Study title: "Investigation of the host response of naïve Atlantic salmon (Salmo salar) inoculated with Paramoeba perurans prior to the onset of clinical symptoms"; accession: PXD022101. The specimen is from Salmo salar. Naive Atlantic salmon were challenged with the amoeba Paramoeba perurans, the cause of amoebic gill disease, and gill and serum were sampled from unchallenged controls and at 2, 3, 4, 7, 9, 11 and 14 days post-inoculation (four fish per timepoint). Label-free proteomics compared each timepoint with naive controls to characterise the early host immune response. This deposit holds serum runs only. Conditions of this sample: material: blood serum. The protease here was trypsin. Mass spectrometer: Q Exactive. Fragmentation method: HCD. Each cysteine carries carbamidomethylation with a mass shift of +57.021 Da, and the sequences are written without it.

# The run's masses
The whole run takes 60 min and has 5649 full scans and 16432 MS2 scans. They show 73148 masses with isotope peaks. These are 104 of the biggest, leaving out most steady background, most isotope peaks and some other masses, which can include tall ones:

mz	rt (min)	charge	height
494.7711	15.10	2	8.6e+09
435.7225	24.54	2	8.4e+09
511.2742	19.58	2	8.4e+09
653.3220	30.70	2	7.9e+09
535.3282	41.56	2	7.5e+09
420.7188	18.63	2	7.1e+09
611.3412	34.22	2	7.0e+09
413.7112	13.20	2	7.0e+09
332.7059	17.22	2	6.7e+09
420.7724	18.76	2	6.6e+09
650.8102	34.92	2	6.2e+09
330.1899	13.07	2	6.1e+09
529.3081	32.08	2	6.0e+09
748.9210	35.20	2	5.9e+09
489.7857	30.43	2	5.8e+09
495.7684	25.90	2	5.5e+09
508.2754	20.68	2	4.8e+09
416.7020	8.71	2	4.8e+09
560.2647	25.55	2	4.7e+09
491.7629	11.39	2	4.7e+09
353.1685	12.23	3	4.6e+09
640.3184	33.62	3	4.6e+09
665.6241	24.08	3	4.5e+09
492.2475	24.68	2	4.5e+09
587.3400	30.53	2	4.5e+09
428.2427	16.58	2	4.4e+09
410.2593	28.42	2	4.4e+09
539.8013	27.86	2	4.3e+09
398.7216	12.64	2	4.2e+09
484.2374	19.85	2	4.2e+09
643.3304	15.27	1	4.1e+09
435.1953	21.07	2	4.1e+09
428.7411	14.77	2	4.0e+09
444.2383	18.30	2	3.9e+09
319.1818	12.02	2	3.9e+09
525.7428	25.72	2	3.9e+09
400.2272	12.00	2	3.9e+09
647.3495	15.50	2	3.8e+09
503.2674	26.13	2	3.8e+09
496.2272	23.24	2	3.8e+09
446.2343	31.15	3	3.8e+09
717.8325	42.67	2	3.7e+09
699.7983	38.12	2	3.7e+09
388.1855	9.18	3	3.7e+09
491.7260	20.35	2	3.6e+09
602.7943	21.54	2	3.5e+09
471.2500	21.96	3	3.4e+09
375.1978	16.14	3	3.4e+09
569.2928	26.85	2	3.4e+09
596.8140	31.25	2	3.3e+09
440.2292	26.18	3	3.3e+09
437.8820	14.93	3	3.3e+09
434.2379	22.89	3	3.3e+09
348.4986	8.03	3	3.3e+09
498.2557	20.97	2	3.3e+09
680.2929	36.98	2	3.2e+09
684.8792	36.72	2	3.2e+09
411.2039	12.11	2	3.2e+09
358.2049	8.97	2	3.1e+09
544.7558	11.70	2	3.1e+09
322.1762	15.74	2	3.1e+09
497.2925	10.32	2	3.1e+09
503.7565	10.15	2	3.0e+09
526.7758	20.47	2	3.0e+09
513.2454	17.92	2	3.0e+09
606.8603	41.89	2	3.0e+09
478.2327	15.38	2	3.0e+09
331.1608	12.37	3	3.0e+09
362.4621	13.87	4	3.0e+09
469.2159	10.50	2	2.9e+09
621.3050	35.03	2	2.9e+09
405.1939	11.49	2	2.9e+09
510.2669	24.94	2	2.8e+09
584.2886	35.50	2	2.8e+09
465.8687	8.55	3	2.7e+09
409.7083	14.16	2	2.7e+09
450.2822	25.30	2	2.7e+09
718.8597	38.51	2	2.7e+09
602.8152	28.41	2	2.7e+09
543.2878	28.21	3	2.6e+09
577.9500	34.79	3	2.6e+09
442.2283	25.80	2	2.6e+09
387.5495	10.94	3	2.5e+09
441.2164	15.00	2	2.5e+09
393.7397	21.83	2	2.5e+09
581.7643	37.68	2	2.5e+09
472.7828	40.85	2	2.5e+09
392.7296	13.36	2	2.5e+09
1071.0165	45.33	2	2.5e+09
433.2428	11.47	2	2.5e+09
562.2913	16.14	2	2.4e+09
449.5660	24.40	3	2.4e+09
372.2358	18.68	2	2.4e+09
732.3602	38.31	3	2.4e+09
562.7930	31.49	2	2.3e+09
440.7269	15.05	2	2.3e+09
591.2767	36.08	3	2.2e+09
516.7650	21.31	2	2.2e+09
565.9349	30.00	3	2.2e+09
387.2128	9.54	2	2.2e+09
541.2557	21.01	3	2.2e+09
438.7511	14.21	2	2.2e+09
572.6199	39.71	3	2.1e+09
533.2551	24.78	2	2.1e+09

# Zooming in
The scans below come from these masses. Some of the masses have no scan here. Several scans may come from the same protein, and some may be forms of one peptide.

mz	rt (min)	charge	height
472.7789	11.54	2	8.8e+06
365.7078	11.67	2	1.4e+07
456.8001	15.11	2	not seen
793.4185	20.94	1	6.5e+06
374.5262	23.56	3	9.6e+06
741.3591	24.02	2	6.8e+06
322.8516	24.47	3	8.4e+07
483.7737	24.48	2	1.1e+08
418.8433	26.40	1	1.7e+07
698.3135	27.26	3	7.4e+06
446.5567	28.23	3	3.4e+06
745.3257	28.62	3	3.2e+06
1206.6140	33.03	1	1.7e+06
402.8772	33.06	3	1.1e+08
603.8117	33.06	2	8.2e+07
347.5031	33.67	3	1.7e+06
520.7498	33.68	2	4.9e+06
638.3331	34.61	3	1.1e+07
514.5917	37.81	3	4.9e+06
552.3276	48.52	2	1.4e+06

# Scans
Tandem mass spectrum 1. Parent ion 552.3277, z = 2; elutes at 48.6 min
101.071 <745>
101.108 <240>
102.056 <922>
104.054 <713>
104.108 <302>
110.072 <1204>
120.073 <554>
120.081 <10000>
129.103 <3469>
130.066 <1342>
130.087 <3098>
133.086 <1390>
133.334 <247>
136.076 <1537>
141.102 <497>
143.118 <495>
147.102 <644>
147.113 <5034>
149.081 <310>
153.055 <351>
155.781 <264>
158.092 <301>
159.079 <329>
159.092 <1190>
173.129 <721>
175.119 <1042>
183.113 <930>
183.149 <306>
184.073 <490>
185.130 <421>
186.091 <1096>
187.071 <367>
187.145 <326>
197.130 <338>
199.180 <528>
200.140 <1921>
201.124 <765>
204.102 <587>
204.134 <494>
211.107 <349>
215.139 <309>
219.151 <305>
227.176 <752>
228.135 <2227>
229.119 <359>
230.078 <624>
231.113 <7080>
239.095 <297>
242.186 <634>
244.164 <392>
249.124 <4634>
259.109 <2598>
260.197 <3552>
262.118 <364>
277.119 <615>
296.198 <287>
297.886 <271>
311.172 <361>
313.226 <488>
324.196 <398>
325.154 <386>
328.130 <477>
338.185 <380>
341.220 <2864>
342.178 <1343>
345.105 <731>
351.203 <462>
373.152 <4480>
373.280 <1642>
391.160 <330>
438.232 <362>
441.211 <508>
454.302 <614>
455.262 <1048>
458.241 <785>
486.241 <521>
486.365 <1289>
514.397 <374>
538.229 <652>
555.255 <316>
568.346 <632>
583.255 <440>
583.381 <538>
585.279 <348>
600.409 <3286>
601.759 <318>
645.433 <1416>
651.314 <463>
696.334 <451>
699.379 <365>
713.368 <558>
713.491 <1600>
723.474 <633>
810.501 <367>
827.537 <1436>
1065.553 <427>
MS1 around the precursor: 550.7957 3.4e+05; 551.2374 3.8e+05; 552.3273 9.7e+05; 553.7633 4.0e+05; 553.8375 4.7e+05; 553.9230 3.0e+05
First choice: EFNINLLLK - 99%
Annotation: 101.108 [immonium K] | 102.056 [a1] | 120.081 [immonium F] | 129.103 [y1-18] | 130.087 [y1-17] | 147.113 [y1] | 199.180 [internal LL-28] | 200.140 [internal NI-28] | 227.176 [internal LL] | 228.135 [internal NI] | 242.186 [y2-18] | 249.124 [a2] | 259.109 [b2-18] | 260.197 [y2] | 262.118 [internal FN] | 277.119 [b2] | 341.220 [internal INL] | 342.178 [internal NIN] | 373.152 [b3-18] | 373.280 [y3] | 391.160 [b3] | 454.302 [internal INLL] | 455.262 [internal NINL] | 486.241 [b4-18] | 486.365 [y4] | 583.381 [y5-17] | 600.409 [y5] | 713.368 [b6-18] | 713.491 [y6] | 810.501 [y7-17] | 827.537 [y7]

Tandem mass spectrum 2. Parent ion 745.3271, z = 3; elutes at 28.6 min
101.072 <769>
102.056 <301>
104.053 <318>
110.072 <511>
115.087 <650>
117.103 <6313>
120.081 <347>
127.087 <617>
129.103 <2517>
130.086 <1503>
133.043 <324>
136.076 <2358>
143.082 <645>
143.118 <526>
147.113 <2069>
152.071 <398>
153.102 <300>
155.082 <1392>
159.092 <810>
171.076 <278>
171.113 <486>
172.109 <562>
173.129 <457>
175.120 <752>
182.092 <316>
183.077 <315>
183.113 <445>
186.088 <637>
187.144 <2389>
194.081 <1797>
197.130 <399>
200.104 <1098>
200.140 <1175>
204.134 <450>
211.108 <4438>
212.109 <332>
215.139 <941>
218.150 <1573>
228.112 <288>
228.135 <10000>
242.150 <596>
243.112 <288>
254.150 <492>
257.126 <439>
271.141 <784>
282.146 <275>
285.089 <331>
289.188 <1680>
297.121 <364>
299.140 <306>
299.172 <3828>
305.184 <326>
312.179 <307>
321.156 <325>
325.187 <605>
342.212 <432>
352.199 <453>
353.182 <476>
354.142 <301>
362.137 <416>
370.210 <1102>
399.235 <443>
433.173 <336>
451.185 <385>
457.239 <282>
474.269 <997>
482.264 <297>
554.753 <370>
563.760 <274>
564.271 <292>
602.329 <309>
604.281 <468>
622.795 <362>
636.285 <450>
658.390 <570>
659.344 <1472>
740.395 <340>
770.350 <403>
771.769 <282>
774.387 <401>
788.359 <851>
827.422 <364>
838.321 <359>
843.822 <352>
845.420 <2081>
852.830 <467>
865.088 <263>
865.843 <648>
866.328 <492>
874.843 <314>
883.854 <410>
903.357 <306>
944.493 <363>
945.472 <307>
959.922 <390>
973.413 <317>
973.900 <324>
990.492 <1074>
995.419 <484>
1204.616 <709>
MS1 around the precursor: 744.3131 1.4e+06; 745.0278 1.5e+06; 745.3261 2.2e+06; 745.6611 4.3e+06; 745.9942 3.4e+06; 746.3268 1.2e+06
First choice: unassigned

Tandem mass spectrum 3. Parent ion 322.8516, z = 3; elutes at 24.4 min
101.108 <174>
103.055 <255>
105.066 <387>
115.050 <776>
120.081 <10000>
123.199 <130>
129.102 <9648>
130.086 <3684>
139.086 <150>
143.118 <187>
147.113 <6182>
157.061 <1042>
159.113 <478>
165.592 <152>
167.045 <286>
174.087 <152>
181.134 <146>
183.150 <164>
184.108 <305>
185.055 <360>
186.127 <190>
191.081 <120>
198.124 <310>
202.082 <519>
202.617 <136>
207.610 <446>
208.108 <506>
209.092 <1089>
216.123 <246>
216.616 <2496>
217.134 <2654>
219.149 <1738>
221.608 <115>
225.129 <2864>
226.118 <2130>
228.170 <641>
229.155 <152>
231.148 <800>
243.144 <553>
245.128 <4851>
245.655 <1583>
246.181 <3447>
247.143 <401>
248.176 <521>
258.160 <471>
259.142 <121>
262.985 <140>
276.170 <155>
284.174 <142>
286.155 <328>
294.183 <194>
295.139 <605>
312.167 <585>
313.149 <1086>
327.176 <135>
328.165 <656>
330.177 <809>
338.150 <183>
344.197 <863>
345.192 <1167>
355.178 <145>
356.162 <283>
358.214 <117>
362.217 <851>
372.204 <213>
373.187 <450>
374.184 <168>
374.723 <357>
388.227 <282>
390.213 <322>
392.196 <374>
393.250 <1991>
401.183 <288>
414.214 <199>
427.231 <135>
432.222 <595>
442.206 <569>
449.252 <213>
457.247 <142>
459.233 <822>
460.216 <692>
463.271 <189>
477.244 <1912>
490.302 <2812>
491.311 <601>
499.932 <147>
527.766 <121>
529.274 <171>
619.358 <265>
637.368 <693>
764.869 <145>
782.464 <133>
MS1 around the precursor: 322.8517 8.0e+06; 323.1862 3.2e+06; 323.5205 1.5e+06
First choice: SNKFPFVK - 99%
Annotation: 101.108 [immonium K] | 120.081 [immonium F] | 129.102 [y1-18] | 130.086 [y1-17] | 147.113 [y1] | 165.592 [b3(2+)] | 174.087 [a2] | 185.055 [b2-17] | 202.082 [b2] | 217.134 [internal FP-28] | 219.149 [internal FV-28] | 228.170 [y2-18] | 229.155 [y2-17] | 243.144 [internal NK] | 245.128 [internal FP] | 245.655 [y4(2+)] | 246.181 [y2] | 247.143 [internal FV] | 248.176 [internal KF-28] | 276.170 [internal KF] | 312.167 [b3-18] | 313.149 [b3-17] | 330.177 [b3] | 344.197 [internal PFV] | 374.723 [y6-17(2+)] | 390.213 [internal NKF] | 392.196 [internal FPF] | 393.250 [y3] | 449.252 [a4] | 459.233 [b4-18] | 460.216 [b4-17] | 477.244 [b4] | 490.302 [y4] | 637.368 [y5]

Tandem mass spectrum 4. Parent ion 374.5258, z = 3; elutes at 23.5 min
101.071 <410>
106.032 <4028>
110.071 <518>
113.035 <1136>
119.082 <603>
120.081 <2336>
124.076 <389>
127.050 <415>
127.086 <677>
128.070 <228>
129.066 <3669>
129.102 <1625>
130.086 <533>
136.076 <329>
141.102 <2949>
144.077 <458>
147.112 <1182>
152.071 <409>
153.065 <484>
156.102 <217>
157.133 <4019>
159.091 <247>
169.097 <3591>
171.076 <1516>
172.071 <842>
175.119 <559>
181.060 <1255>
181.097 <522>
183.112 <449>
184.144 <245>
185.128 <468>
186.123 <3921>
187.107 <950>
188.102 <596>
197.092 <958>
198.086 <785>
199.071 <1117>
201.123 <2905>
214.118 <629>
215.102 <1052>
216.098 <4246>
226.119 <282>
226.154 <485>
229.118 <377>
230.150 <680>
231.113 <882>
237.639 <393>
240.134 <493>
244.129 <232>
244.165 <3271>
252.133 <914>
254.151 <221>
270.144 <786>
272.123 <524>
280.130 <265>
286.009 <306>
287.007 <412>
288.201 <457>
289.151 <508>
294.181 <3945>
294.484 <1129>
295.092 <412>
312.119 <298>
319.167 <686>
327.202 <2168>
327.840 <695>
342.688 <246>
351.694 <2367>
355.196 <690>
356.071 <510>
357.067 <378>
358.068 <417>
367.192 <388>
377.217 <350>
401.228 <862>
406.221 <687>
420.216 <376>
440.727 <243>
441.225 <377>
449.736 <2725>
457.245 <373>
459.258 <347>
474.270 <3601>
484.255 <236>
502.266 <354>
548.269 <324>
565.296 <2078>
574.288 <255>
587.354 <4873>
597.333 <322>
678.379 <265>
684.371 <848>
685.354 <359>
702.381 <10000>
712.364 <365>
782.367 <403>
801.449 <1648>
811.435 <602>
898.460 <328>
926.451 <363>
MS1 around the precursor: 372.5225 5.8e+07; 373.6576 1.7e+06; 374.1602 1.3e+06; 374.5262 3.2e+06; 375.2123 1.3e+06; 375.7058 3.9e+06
First choice: not identified

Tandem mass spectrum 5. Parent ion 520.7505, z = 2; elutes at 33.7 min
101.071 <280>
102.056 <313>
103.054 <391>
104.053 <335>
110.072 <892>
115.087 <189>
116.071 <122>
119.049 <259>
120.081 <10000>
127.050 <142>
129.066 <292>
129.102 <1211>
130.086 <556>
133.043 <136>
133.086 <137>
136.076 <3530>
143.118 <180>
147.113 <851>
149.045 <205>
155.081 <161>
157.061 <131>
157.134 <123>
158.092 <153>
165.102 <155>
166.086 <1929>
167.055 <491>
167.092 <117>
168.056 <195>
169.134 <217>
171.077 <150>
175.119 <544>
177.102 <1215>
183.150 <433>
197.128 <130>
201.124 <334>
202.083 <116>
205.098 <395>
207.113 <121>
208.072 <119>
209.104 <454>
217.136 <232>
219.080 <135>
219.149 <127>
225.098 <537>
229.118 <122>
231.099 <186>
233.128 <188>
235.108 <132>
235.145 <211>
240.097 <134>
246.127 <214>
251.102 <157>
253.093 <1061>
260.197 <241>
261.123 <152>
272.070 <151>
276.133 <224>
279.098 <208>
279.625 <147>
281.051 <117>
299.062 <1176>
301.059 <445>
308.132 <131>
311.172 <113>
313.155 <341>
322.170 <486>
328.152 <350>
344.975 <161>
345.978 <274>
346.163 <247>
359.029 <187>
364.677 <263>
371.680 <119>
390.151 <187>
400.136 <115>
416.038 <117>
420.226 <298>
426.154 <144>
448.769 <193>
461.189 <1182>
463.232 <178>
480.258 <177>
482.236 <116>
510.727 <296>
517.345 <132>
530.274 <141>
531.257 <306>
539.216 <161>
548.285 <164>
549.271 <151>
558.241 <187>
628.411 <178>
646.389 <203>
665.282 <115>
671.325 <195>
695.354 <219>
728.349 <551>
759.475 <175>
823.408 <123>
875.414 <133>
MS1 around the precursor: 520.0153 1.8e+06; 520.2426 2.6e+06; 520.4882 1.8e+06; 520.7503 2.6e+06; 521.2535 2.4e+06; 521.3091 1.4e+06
First choice: AHHDPIGFF - 99%
Annotation: 110.072 [immonium H] | 120.081 [immonium F] | 166.086 [y1] | 167.092 [y1 iso1] | 177.102 [internal GF-28] | 205.098 [internal GF] | 209.104 [b2] | 225.098 [internal HD-28] | 231.099 [b4(2+)] | 253.093 [internal HD] | 279.625 [b5(2+)] | 313.155 [y2] | 328.152 [b3-18] | 346.163 [b3] | 364.677 [b7(2+)] | 390.151 [internal HHD] | 461.189 [b4] | 463.232 [internal HDPI] | 558.241 [b5] | 671.325 [b6] | 728.349 [b7] | 875.414 [b8]

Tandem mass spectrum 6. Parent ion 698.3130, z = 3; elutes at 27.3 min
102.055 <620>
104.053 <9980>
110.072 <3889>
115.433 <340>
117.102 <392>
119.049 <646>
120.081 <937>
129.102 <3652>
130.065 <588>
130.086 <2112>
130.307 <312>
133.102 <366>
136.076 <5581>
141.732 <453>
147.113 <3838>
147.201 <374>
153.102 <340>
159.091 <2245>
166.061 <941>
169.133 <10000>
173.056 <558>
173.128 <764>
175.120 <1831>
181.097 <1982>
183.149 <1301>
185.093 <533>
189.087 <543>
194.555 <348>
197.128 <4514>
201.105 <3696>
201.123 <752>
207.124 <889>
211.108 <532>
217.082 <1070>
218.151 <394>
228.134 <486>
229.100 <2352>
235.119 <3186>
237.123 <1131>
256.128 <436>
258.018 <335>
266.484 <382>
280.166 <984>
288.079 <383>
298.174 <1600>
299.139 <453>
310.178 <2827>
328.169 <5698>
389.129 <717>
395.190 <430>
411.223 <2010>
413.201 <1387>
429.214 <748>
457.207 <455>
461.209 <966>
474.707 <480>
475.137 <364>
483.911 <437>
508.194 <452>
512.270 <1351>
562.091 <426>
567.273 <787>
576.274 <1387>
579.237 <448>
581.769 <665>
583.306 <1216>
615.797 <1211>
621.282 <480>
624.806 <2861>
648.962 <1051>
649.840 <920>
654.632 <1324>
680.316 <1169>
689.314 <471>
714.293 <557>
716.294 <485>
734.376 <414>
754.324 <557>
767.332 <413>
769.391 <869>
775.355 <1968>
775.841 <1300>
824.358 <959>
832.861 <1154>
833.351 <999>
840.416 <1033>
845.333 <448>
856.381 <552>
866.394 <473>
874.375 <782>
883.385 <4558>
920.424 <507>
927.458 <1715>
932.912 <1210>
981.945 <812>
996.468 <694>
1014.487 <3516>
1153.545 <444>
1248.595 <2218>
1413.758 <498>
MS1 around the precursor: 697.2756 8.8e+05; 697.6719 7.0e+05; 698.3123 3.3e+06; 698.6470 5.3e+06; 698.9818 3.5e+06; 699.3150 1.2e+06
First choice: MPVTDGDEPHSSAWATTYK - 99%
Annotation: 102.055 [immonium E] | 104.053 [immonium M] | 110.072 [immonium H] | 129.102 [y1-18] | 130.086 [y1-17] | 136.076 [immonium Y] | 147.113 [y1] | 159.091 [immonium W] | 169.133 [internal PV-28] | 173.056 [internal DG] | 173.128 [internal VT-28] | 189.087 [internal TD-28] | 197.128 [internal PV] | 201.105 [a2] | 201.123 [internal VT] | 207.124 [internal PH-28] | 217.082 [internal TD] | 229.100 [b2] | 235.119 [internal PH] | 280.166 [internal PVT-18] | 298.174 [internal PVT] | 310.178 [y2] | 328.169 [b3] | 389.129 [internal TDGD] | 411.223 [y3] | 413.201 [internal PVTD] | 429.214 [b4] | 512.270 [y4] | 567.273 [y10-18(2+)] | 576.274 [y10(2+)] | 583.306 [y5] | 615.797 [y11-18(2+)] | 624.806 [y11(2+)] | 654.632 [y18(3+)] | 680.316 [y12-18(2+)] | 689.314 [y12(2+)] | 716.294 [b7] | 769.391 [y6] | 775.355 [y14(2+)] | 824.358 [y15-17(2+)] | 832.861 [y15(2+)] | 840.416 [y7] | 845.333 [b8] | 874.375 [y16-18(2+)] | 883.385 [y16(2+)] | 927.458 [y8] | 932.912 [y17(2+)] | 996.468 [y9-18] | 1014.487 [y9] | 1248.595 [y11]

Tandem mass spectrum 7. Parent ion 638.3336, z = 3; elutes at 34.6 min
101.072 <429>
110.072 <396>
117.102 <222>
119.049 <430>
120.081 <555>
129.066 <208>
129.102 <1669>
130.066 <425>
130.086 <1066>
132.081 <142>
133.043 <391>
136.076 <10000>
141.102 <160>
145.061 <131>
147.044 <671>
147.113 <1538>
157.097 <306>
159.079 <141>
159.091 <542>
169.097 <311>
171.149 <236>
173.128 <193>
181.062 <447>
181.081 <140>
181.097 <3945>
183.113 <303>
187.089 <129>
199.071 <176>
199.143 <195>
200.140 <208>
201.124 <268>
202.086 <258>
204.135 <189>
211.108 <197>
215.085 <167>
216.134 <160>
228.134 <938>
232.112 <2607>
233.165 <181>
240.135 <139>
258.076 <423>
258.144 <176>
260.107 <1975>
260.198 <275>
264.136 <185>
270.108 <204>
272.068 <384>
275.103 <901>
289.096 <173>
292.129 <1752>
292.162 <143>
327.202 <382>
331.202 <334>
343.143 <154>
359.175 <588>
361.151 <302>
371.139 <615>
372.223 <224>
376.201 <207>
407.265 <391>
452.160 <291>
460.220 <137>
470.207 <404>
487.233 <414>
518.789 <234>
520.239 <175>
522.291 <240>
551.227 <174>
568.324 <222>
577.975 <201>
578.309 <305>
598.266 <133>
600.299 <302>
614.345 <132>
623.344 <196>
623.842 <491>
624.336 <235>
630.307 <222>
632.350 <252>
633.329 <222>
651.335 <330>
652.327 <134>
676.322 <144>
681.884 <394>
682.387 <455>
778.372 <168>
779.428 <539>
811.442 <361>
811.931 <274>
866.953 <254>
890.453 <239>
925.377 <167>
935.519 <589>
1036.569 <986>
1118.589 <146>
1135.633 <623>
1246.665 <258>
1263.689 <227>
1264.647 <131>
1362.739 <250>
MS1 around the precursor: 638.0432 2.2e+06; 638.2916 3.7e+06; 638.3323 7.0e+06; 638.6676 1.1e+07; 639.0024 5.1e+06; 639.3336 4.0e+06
First choice: YQCVVQVTGVKEDFIK - 99%
Annotation: 101.072 [immonium Q] | 120.081 [immonium F] | 129.102 [y1-18] | 130.086 [y1-17] | 133.043 [immonium C(cam)] | 136.076 [immonium Y] | 147.113 [y1] | 157.097 [internal GV] | 171.149 [internal VV-28] | 173.128 [internal VT-28] | 183.113 [internal VT-18] | 199.143 [internal VV] | 200.140 [internal VQ-28] | 201.124 [internal VT] | 204.135 [y3(2+)] | 228.134 [internal VQ] | 232.112 [internal CV-28] | 240.135 [internal KE-18] | 258.144 [internal KE] | 260.107 [internal CV] | 260.198 [y2] | 264.136 [a2] | 275.103 [b2-17] | 289.096 [internal QC] | 292.129 [b2] | 327.202 [internal VVQ] | 359.175 [internal CVV] | 407.265 [y3] | 452.160 [b3] | 487.233 [internal QCVV] | 518.789 [y9(2+)] | 520.239 [internal KEDF] | 522.291 [y4] | 551.227 [b4] | 568.324 [y10(2+)] | 623.344 [y11-18(2+)] | 623.842 [y11-17(2+)] | 632.350 [y11(2+)] | 633.329 [y5-18] | 651.335 [y5] | 681.884 [y12(2+)] | 682.387 [y12(2+) iso1] | 779.428 [y6] | 811.442 [y14(2+)] | 866.953 [y15-17(2+)] | 935.519 [y8] | 1036.569 [y9] | 1135.633 [y10] | 1246.665 [y11-17] | 1263.689 [y11]

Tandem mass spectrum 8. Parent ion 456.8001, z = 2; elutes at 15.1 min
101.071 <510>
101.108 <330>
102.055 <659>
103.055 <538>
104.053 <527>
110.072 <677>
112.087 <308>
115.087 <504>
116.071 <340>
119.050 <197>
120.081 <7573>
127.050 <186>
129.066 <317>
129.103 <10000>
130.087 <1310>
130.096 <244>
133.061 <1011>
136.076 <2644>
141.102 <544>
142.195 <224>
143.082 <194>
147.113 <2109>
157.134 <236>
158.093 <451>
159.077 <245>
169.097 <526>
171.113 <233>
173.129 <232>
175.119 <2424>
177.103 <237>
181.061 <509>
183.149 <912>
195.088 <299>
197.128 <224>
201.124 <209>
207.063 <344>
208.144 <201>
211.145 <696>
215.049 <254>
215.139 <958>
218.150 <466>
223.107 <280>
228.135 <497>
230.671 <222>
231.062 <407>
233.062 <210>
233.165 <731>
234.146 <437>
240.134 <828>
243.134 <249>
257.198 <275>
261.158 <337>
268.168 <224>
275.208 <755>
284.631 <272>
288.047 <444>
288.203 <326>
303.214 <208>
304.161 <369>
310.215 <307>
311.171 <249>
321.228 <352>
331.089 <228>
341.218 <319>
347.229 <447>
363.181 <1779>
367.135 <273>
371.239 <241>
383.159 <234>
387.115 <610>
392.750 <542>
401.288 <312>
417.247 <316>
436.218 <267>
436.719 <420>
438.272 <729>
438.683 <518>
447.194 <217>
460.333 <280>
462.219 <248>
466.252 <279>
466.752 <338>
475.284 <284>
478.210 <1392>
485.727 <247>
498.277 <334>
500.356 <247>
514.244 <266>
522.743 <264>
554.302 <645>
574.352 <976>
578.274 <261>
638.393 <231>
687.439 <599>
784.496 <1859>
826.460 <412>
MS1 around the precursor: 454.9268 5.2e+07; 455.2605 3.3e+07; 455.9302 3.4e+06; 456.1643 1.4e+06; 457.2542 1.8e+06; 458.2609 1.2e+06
First choice: KPIVQLSK - 90%
Annotation: 101.071 [immonium Q] | 101.108 [a1] | 129.103 [y1-18] | 130.087 [y1-17] | 147.113 [y1] | 208.144 [b2-18] | 211.145 [b4-17(2+)] | 234.146 [y2] | 321.228 [b3-18] | 347.229 [y3] | 392.750 [y7(2+)] | 475.284 [y4] | 574.352 [y5] | 687.439 [y6] | 784.496 [y7]

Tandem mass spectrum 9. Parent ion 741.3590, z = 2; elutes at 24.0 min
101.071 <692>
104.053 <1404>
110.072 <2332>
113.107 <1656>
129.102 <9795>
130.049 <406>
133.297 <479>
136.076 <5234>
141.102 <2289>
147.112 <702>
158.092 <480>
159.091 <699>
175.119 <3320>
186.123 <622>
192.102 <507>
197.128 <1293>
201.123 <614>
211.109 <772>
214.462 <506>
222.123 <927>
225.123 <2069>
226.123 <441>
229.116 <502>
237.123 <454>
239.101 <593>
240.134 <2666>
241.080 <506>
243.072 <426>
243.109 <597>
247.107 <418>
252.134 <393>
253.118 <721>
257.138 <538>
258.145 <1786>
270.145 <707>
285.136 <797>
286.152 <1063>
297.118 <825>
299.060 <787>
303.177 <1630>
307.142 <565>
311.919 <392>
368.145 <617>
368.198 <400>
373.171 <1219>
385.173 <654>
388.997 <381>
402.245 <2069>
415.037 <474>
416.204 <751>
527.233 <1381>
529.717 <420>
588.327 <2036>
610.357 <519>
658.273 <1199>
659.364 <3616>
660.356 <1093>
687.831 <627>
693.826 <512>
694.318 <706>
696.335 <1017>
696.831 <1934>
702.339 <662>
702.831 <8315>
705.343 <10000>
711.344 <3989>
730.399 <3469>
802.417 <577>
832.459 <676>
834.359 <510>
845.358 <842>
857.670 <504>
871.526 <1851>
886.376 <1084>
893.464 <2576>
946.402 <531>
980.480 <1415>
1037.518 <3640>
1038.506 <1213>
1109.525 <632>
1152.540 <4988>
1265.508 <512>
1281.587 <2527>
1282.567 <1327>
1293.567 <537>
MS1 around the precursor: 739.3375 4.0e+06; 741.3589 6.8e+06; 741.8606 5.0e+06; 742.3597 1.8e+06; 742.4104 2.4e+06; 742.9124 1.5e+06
First choice: no confident match

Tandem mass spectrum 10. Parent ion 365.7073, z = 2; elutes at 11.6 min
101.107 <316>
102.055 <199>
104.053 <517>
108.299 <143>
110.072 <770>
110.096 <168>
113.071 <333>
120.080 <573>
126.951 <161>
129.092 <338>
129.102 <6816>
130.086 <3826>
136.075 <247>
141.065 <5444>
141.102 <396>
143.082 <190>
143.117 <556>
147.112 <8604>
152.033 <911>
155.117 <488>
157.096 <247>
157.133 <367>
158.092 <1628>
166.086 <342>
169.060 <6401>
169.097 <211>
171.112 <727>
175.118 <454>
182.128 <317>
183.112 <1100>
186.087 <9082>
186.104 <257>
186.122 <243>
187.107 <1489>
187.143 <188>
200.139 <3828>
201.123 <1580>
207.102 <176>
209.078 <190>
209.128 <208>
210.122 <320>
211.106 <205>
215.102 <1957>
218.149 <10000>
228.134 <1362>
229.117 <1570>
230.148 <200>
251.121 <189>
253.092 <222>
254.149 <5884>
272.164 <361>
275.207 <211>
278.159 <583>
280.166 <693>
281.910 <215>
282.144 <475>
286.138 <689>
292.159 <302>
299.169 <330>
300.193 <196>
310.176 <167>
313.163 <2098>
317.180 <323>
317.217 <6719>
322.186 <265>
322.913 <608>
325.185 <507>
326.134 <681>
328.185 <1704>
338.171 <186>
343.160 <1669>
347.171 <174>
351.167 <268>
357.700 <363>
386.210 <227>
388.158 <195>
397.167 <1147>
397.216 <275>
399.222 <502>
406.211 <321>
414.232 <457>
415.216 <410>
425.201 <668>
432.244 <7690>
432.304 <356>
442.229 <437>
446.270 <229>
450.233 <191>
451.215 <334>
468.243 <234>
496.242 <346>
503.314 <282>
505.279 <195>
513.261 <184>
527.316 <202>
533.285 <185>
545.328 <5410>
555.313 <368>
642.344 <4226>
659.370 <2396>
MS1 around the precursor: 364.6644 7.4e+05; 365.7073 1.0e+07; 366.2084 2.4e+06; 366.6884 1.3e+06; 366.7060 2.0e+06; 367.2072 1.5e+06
First choice: ANIDVAK - 99%
Annotation: 101.107 [immonium K] | 129.102 [y1-18] | 130.086 [y1-17] | 143.117 [internal VA-28] | 147.112 [y1] | 158.092 [a2] | 169.060 [b2-17] | 171.112 [internal VA] | 186.087 [b2] | 187.107 [internal DV-28] | 200.139 [y2-18] | 201.123 [y2-17] | 215.102 [internal DV] | 218.149 [y2] | 228.134 [internal NI] | 229.117 [internal ID] | 282.144 [b3-17] | 286.138 [internal DVA] | 299.169 [b3] | 300.193 [y3-17] | 317.217 [y3] | 328.185 [internal IDV] | 343.160 [internal NID] | 397.167 [b4-17] | 399.222 [internal IDVA] | 414.232 [y4-18] | 415.216 [y4-17] | 432.244 [y4] | 442.229 [internal NIDV] | 496.242 [b5-17] | 513.261 [b5] | 527.316 [y5-18] | 545.328 [y5] | 642.344 [y6-17] | 659.370 [y6]

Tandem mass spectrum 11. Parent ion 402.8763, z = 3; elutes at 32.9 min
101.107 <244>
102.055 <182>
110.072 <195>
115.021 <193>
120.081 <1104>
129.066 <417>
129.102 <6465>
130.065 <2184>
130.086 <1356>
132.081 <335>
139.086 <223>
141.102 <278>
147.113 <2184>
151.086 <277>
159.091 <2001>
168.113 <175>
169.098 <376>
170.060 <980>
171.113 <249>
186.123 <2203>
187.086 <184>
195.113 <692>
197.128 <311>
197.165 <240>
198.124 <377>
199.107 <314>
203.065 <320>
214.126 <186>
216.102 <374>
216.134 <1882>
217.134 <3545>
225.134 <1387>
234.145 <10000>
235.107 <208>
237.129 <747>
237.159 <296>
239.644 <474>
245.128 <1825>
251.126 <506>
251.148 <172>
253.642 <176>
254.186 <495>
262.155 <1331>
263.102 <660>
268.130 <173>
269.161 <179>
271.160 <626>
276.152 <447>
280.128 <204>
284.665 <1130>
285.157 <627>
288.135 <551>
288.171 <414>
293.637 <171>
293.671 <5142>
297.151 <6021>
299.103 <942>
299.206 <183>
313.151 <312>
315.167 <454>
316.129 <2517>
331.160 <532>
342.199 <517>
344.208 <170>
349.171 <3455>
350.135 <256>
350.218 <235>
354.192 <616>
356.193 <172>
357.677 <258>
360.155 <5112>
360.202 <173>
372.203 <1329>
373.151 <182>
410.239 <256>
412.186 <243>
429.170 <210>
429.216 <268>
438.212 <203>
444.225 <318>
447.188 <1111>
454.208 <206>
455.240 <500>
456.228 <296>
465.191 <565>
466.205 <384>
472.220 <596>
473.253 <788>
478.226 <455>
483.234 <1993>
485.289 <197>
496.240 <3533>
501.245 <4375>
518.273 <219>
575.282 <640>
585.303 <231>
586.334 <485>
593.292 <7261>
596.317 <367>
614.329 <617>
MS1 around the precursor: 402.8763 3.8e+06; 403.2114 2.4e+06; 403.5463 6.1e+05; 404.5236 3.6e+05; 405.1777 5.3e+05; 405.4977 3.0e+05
First choice: GKWEIPFDSK - 99%
Annotation: 101.107 [immonium K] | 102.055 [immonium E] | 120.081 [immonium F] | 129.102 [y1-18] | 130.086 [y1-17] | 147.113 [y1] | 159.091 [immonium W] | 168.113 [b2-18] | 169.098 [b2-17] | 186.123 [b2] | 203.065 [internal DS] | 216.134 [y2-18] | 217.134 [internal PF-28] | 234.145 [y2] | 235.107 [internal FD-28] | 245.128 [internal PF] | 251.126 [b4(2+)] | 263.102 [internal FD] | 288.135 [internal WE-28] | 297.151 [y5(2+)] | 316.129 [internal WE] | 331.160 [y3-18] | 344.208 [a3] | 349.171 [y3] | 350.135 [internal FDS] | 354.192 [b3-18] | 356.193 [b6(2+)] | 360.155 [internal PFD] | 372.203 [b3] | 429.216 [internal WEI] | 444.225 [internal KWE] | 447.188 [internal PFDS] | 473.253 [a4] | 478.226 [y4-18] | 483.234 [b4-18] | 496.240 [y4] | 501.245 [b4] | 575.282 [y5-18] | 586.334 [a5] | 593.292 [y5] | 596.317 [b5-18] | 614.329 [b5]

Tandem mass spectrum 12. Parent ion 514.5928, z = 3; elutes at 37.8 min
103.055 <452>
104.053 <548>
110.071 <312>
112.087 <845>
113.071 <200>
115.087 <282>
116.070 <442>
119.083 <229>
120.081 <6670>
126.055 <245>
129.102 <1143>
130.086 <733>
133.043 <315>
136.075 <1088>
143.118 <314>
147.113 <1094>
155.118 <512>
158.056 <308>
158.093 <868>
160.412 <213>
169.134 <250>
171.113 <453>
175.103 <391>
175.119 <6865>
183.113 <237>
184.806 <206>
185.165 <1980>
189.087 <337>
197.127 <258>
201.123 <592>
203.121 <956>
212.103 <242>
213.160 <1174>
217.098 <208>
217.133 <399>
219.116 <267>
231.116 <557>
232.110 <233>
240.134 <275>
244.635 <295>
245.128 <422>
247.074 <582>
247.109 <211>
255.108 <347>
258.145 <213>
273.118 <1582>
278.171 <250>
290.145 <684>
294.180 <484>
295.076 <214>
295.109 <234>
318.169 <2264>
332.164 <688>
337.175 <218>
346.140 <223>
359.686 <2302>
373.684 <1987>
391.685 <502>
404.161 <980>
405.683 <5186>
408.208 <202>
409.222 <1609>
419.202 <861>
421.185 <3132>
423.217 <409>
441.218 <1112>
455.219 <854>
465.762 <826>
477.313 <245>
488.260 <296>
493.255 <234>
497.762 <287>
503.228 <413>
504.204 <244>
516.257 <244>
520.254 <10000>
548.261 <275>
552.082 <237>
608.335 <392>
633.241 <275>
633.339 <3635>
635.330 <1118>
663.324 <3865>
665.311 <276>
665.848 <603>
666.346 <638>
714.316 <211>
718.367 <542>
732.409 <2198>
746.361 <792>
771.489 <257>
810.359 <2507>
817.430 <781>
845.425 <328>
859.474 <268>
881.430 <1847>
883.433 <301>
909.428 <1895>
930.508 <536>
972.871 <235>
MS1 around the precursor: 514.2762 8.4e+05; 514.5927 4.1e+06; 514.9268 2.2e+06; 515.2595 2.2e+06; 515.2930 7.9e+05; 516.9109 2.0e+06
First choice: FDRPFM[Oxidation]VIVMDR - 99%
Annotation: 104.053 [immonium M] | 112.087 [immonium R-17] | 120.081 [immonium F] | 158.093 [y1-17] | 175.119 [y1] | 185.165 [internal VI-28] | 203.121 [internal VM-28] | 213.160 [internal VI] | 217.133 [internal PF-28] | 219.116 [internal M[Oxidation]V-28] | 231.116 [internal VM] | 245.128 [internal PF] | 247.074 [internal MD] | 247.109 [internal M[Oxidation]V] | 273.118 [y2-17] | 290.145 [y2] | 295.109 [internal FM[Oxidation]] | 332.164 [b5(2+)] | 404.161 [y3-17] | 405.683 [b6(2+)] | 419.202 [b3] | 421.185 [y3] | 455.219 [b7(2+)] | 488.260 [a4] | 493.255 [precursor-64(3+)] | 503.228 [y4-17] | 516.257 [b4] | 520.254 [y4] | 548.261 [internal RPFM[Oxidation]] | 633.339 [y5] | 635.330 [a5] | 663.324 [b5] | 732.409 [y6] | 746.361 [b6-64] | 810.359 [b6] | 845.425 [b7-64] | 881.430 [a7] | 909.428 [b7]

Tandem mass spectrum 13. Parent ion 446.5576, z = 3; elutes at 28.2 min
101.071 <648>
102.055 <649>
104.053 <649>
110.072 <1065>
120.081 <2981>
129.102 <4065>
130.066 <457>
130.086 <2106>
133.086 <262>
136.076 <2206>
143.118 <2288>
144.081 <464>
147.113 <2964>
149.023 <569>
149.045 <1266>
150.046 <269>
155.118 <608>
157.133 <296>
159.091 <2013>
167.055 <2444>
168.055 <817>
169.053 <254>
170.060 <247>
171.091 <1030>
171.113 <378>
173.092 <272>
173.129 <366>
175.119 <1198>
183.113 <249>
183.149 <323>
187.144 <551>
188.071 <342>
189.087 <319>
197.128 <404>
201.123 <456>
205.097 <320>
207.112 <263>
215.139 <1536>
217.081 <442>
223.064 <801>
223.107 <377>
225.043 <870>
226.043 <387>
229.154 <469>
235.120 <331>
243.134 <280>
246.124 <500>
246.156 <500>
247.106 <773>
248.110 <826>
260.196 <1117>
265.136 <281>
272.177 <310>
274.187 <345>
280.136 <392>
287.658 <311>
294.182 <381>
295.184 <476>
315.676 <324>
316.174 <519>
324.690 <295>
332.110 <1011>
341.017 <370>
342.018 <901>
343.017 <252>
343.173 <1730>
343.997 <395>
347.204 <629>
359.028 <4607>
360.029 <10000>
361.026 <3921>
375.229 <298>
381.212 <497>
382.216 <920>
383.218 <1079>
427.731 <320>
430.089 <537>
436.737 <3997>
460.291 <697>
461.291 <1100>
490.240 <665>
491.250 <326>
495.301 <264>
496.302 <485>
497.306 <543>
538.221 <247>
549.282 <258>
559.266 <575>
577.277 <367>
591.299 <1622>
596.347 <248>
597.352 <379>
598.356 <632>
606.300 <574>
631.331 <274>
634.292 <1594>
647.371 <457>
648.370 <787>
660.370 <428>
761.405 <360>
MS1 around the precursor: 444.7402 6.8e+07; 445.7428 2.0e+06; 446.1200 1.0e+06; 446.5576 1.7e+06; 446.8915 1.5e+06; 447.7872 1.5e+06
First choice: RADFSGISEDLK - 90%
Annotation: 102.055 [immonium E] | 120.081 [immonium F] | 129.102 [y1-18] | 130.086 [y1-17] | 147.113 [y1] | 260.196 [y2] | 280.136 [b5-18(2+)] | 343.173 [b3] | 375.229 [y3] | 381.212 [y7(2+)] | 490.240 [b4] | 549.282 [a5] | 559.266 [b5-18] | 577.277 [b5] | 591.299 [y5] | 606.300 [a6] | 634.292 [b6] | 761.405 [y7]

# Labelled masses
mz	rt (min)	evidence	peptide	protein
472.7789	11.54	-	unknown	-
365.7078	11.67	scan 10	ANIDVAK	Sasa-ULA
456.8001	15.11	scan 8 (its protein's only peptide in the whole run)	KPIVQLSK	HINT1 (rests on one peptide)
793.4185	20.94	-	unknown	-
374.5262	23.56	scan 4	unknown	-
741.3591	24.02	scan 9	unknown	-
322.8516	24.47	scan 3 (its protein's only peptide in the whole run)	SNKFPFVK	Plasma protease C1 inhibitor isoform X1 (A0ABM3F5N5) (rests on one peptide)
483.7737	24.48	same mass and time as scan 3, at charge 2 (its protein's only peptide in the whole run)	SNKFPFVK	Plasma protease C1 inhibitor isoform X1 (A0ABM3F5N5) (rests on one peptide)
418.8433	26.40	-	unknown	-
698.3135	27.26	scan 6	MPVTDGDEPHSSAWATTYK	Cadherin-1 (A0A1S3PUT7)
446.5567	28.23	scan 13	RADFSGISEDLK	Thyroxine-binding globulin (A0A1S3NL72)
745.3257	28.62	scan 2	unknown	-
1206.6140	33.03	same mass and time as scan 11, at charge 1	GKWEIPFDSK	Thyroxine-binding globulin (A0A1S3NL72)
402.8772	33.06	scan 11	GKWEIPFDSK	Thyroxine-binding globulin (A0A1S3NL72)
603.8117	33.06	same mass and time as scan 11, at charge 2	GKWEIPFDSK	Thyroxine-binding globulin (A0A1S3NL72)
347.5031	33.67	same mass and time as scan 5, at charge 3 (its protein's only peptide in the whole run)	AHHDPIGFF	CYTB (rests on one peptide)
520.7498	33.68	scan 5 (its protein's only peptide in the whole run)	AHHDPIGFF	CYTB (rests on one peptide)
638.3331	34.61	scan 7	YQCVVQVTGVKEDFIK	Sasa-ULA
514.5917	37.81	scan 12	FDRPFM[Oxidation]VIVMDR	Thyroxine-binding globulin (A0A1S3NL72)
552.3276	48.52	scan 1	EFNINLLLK	Retinoic acid receptor responder protein 2 (A0ABM3EH65)

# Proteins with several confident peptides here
- Scans 7 and 10: 2 peptides of MHC class I antigen (Sasa-ULA, A7KIK0). These scans cover residues 92-98 and 272-287 of its 325 residues.
- Scans 11, 12 and 13: 3 peptides of Thyroxine-binding globulin (LOC106580072, A0A1S3NL72). These scans cover residues 235-244, 357-368 and 410-421 of its 438 residues.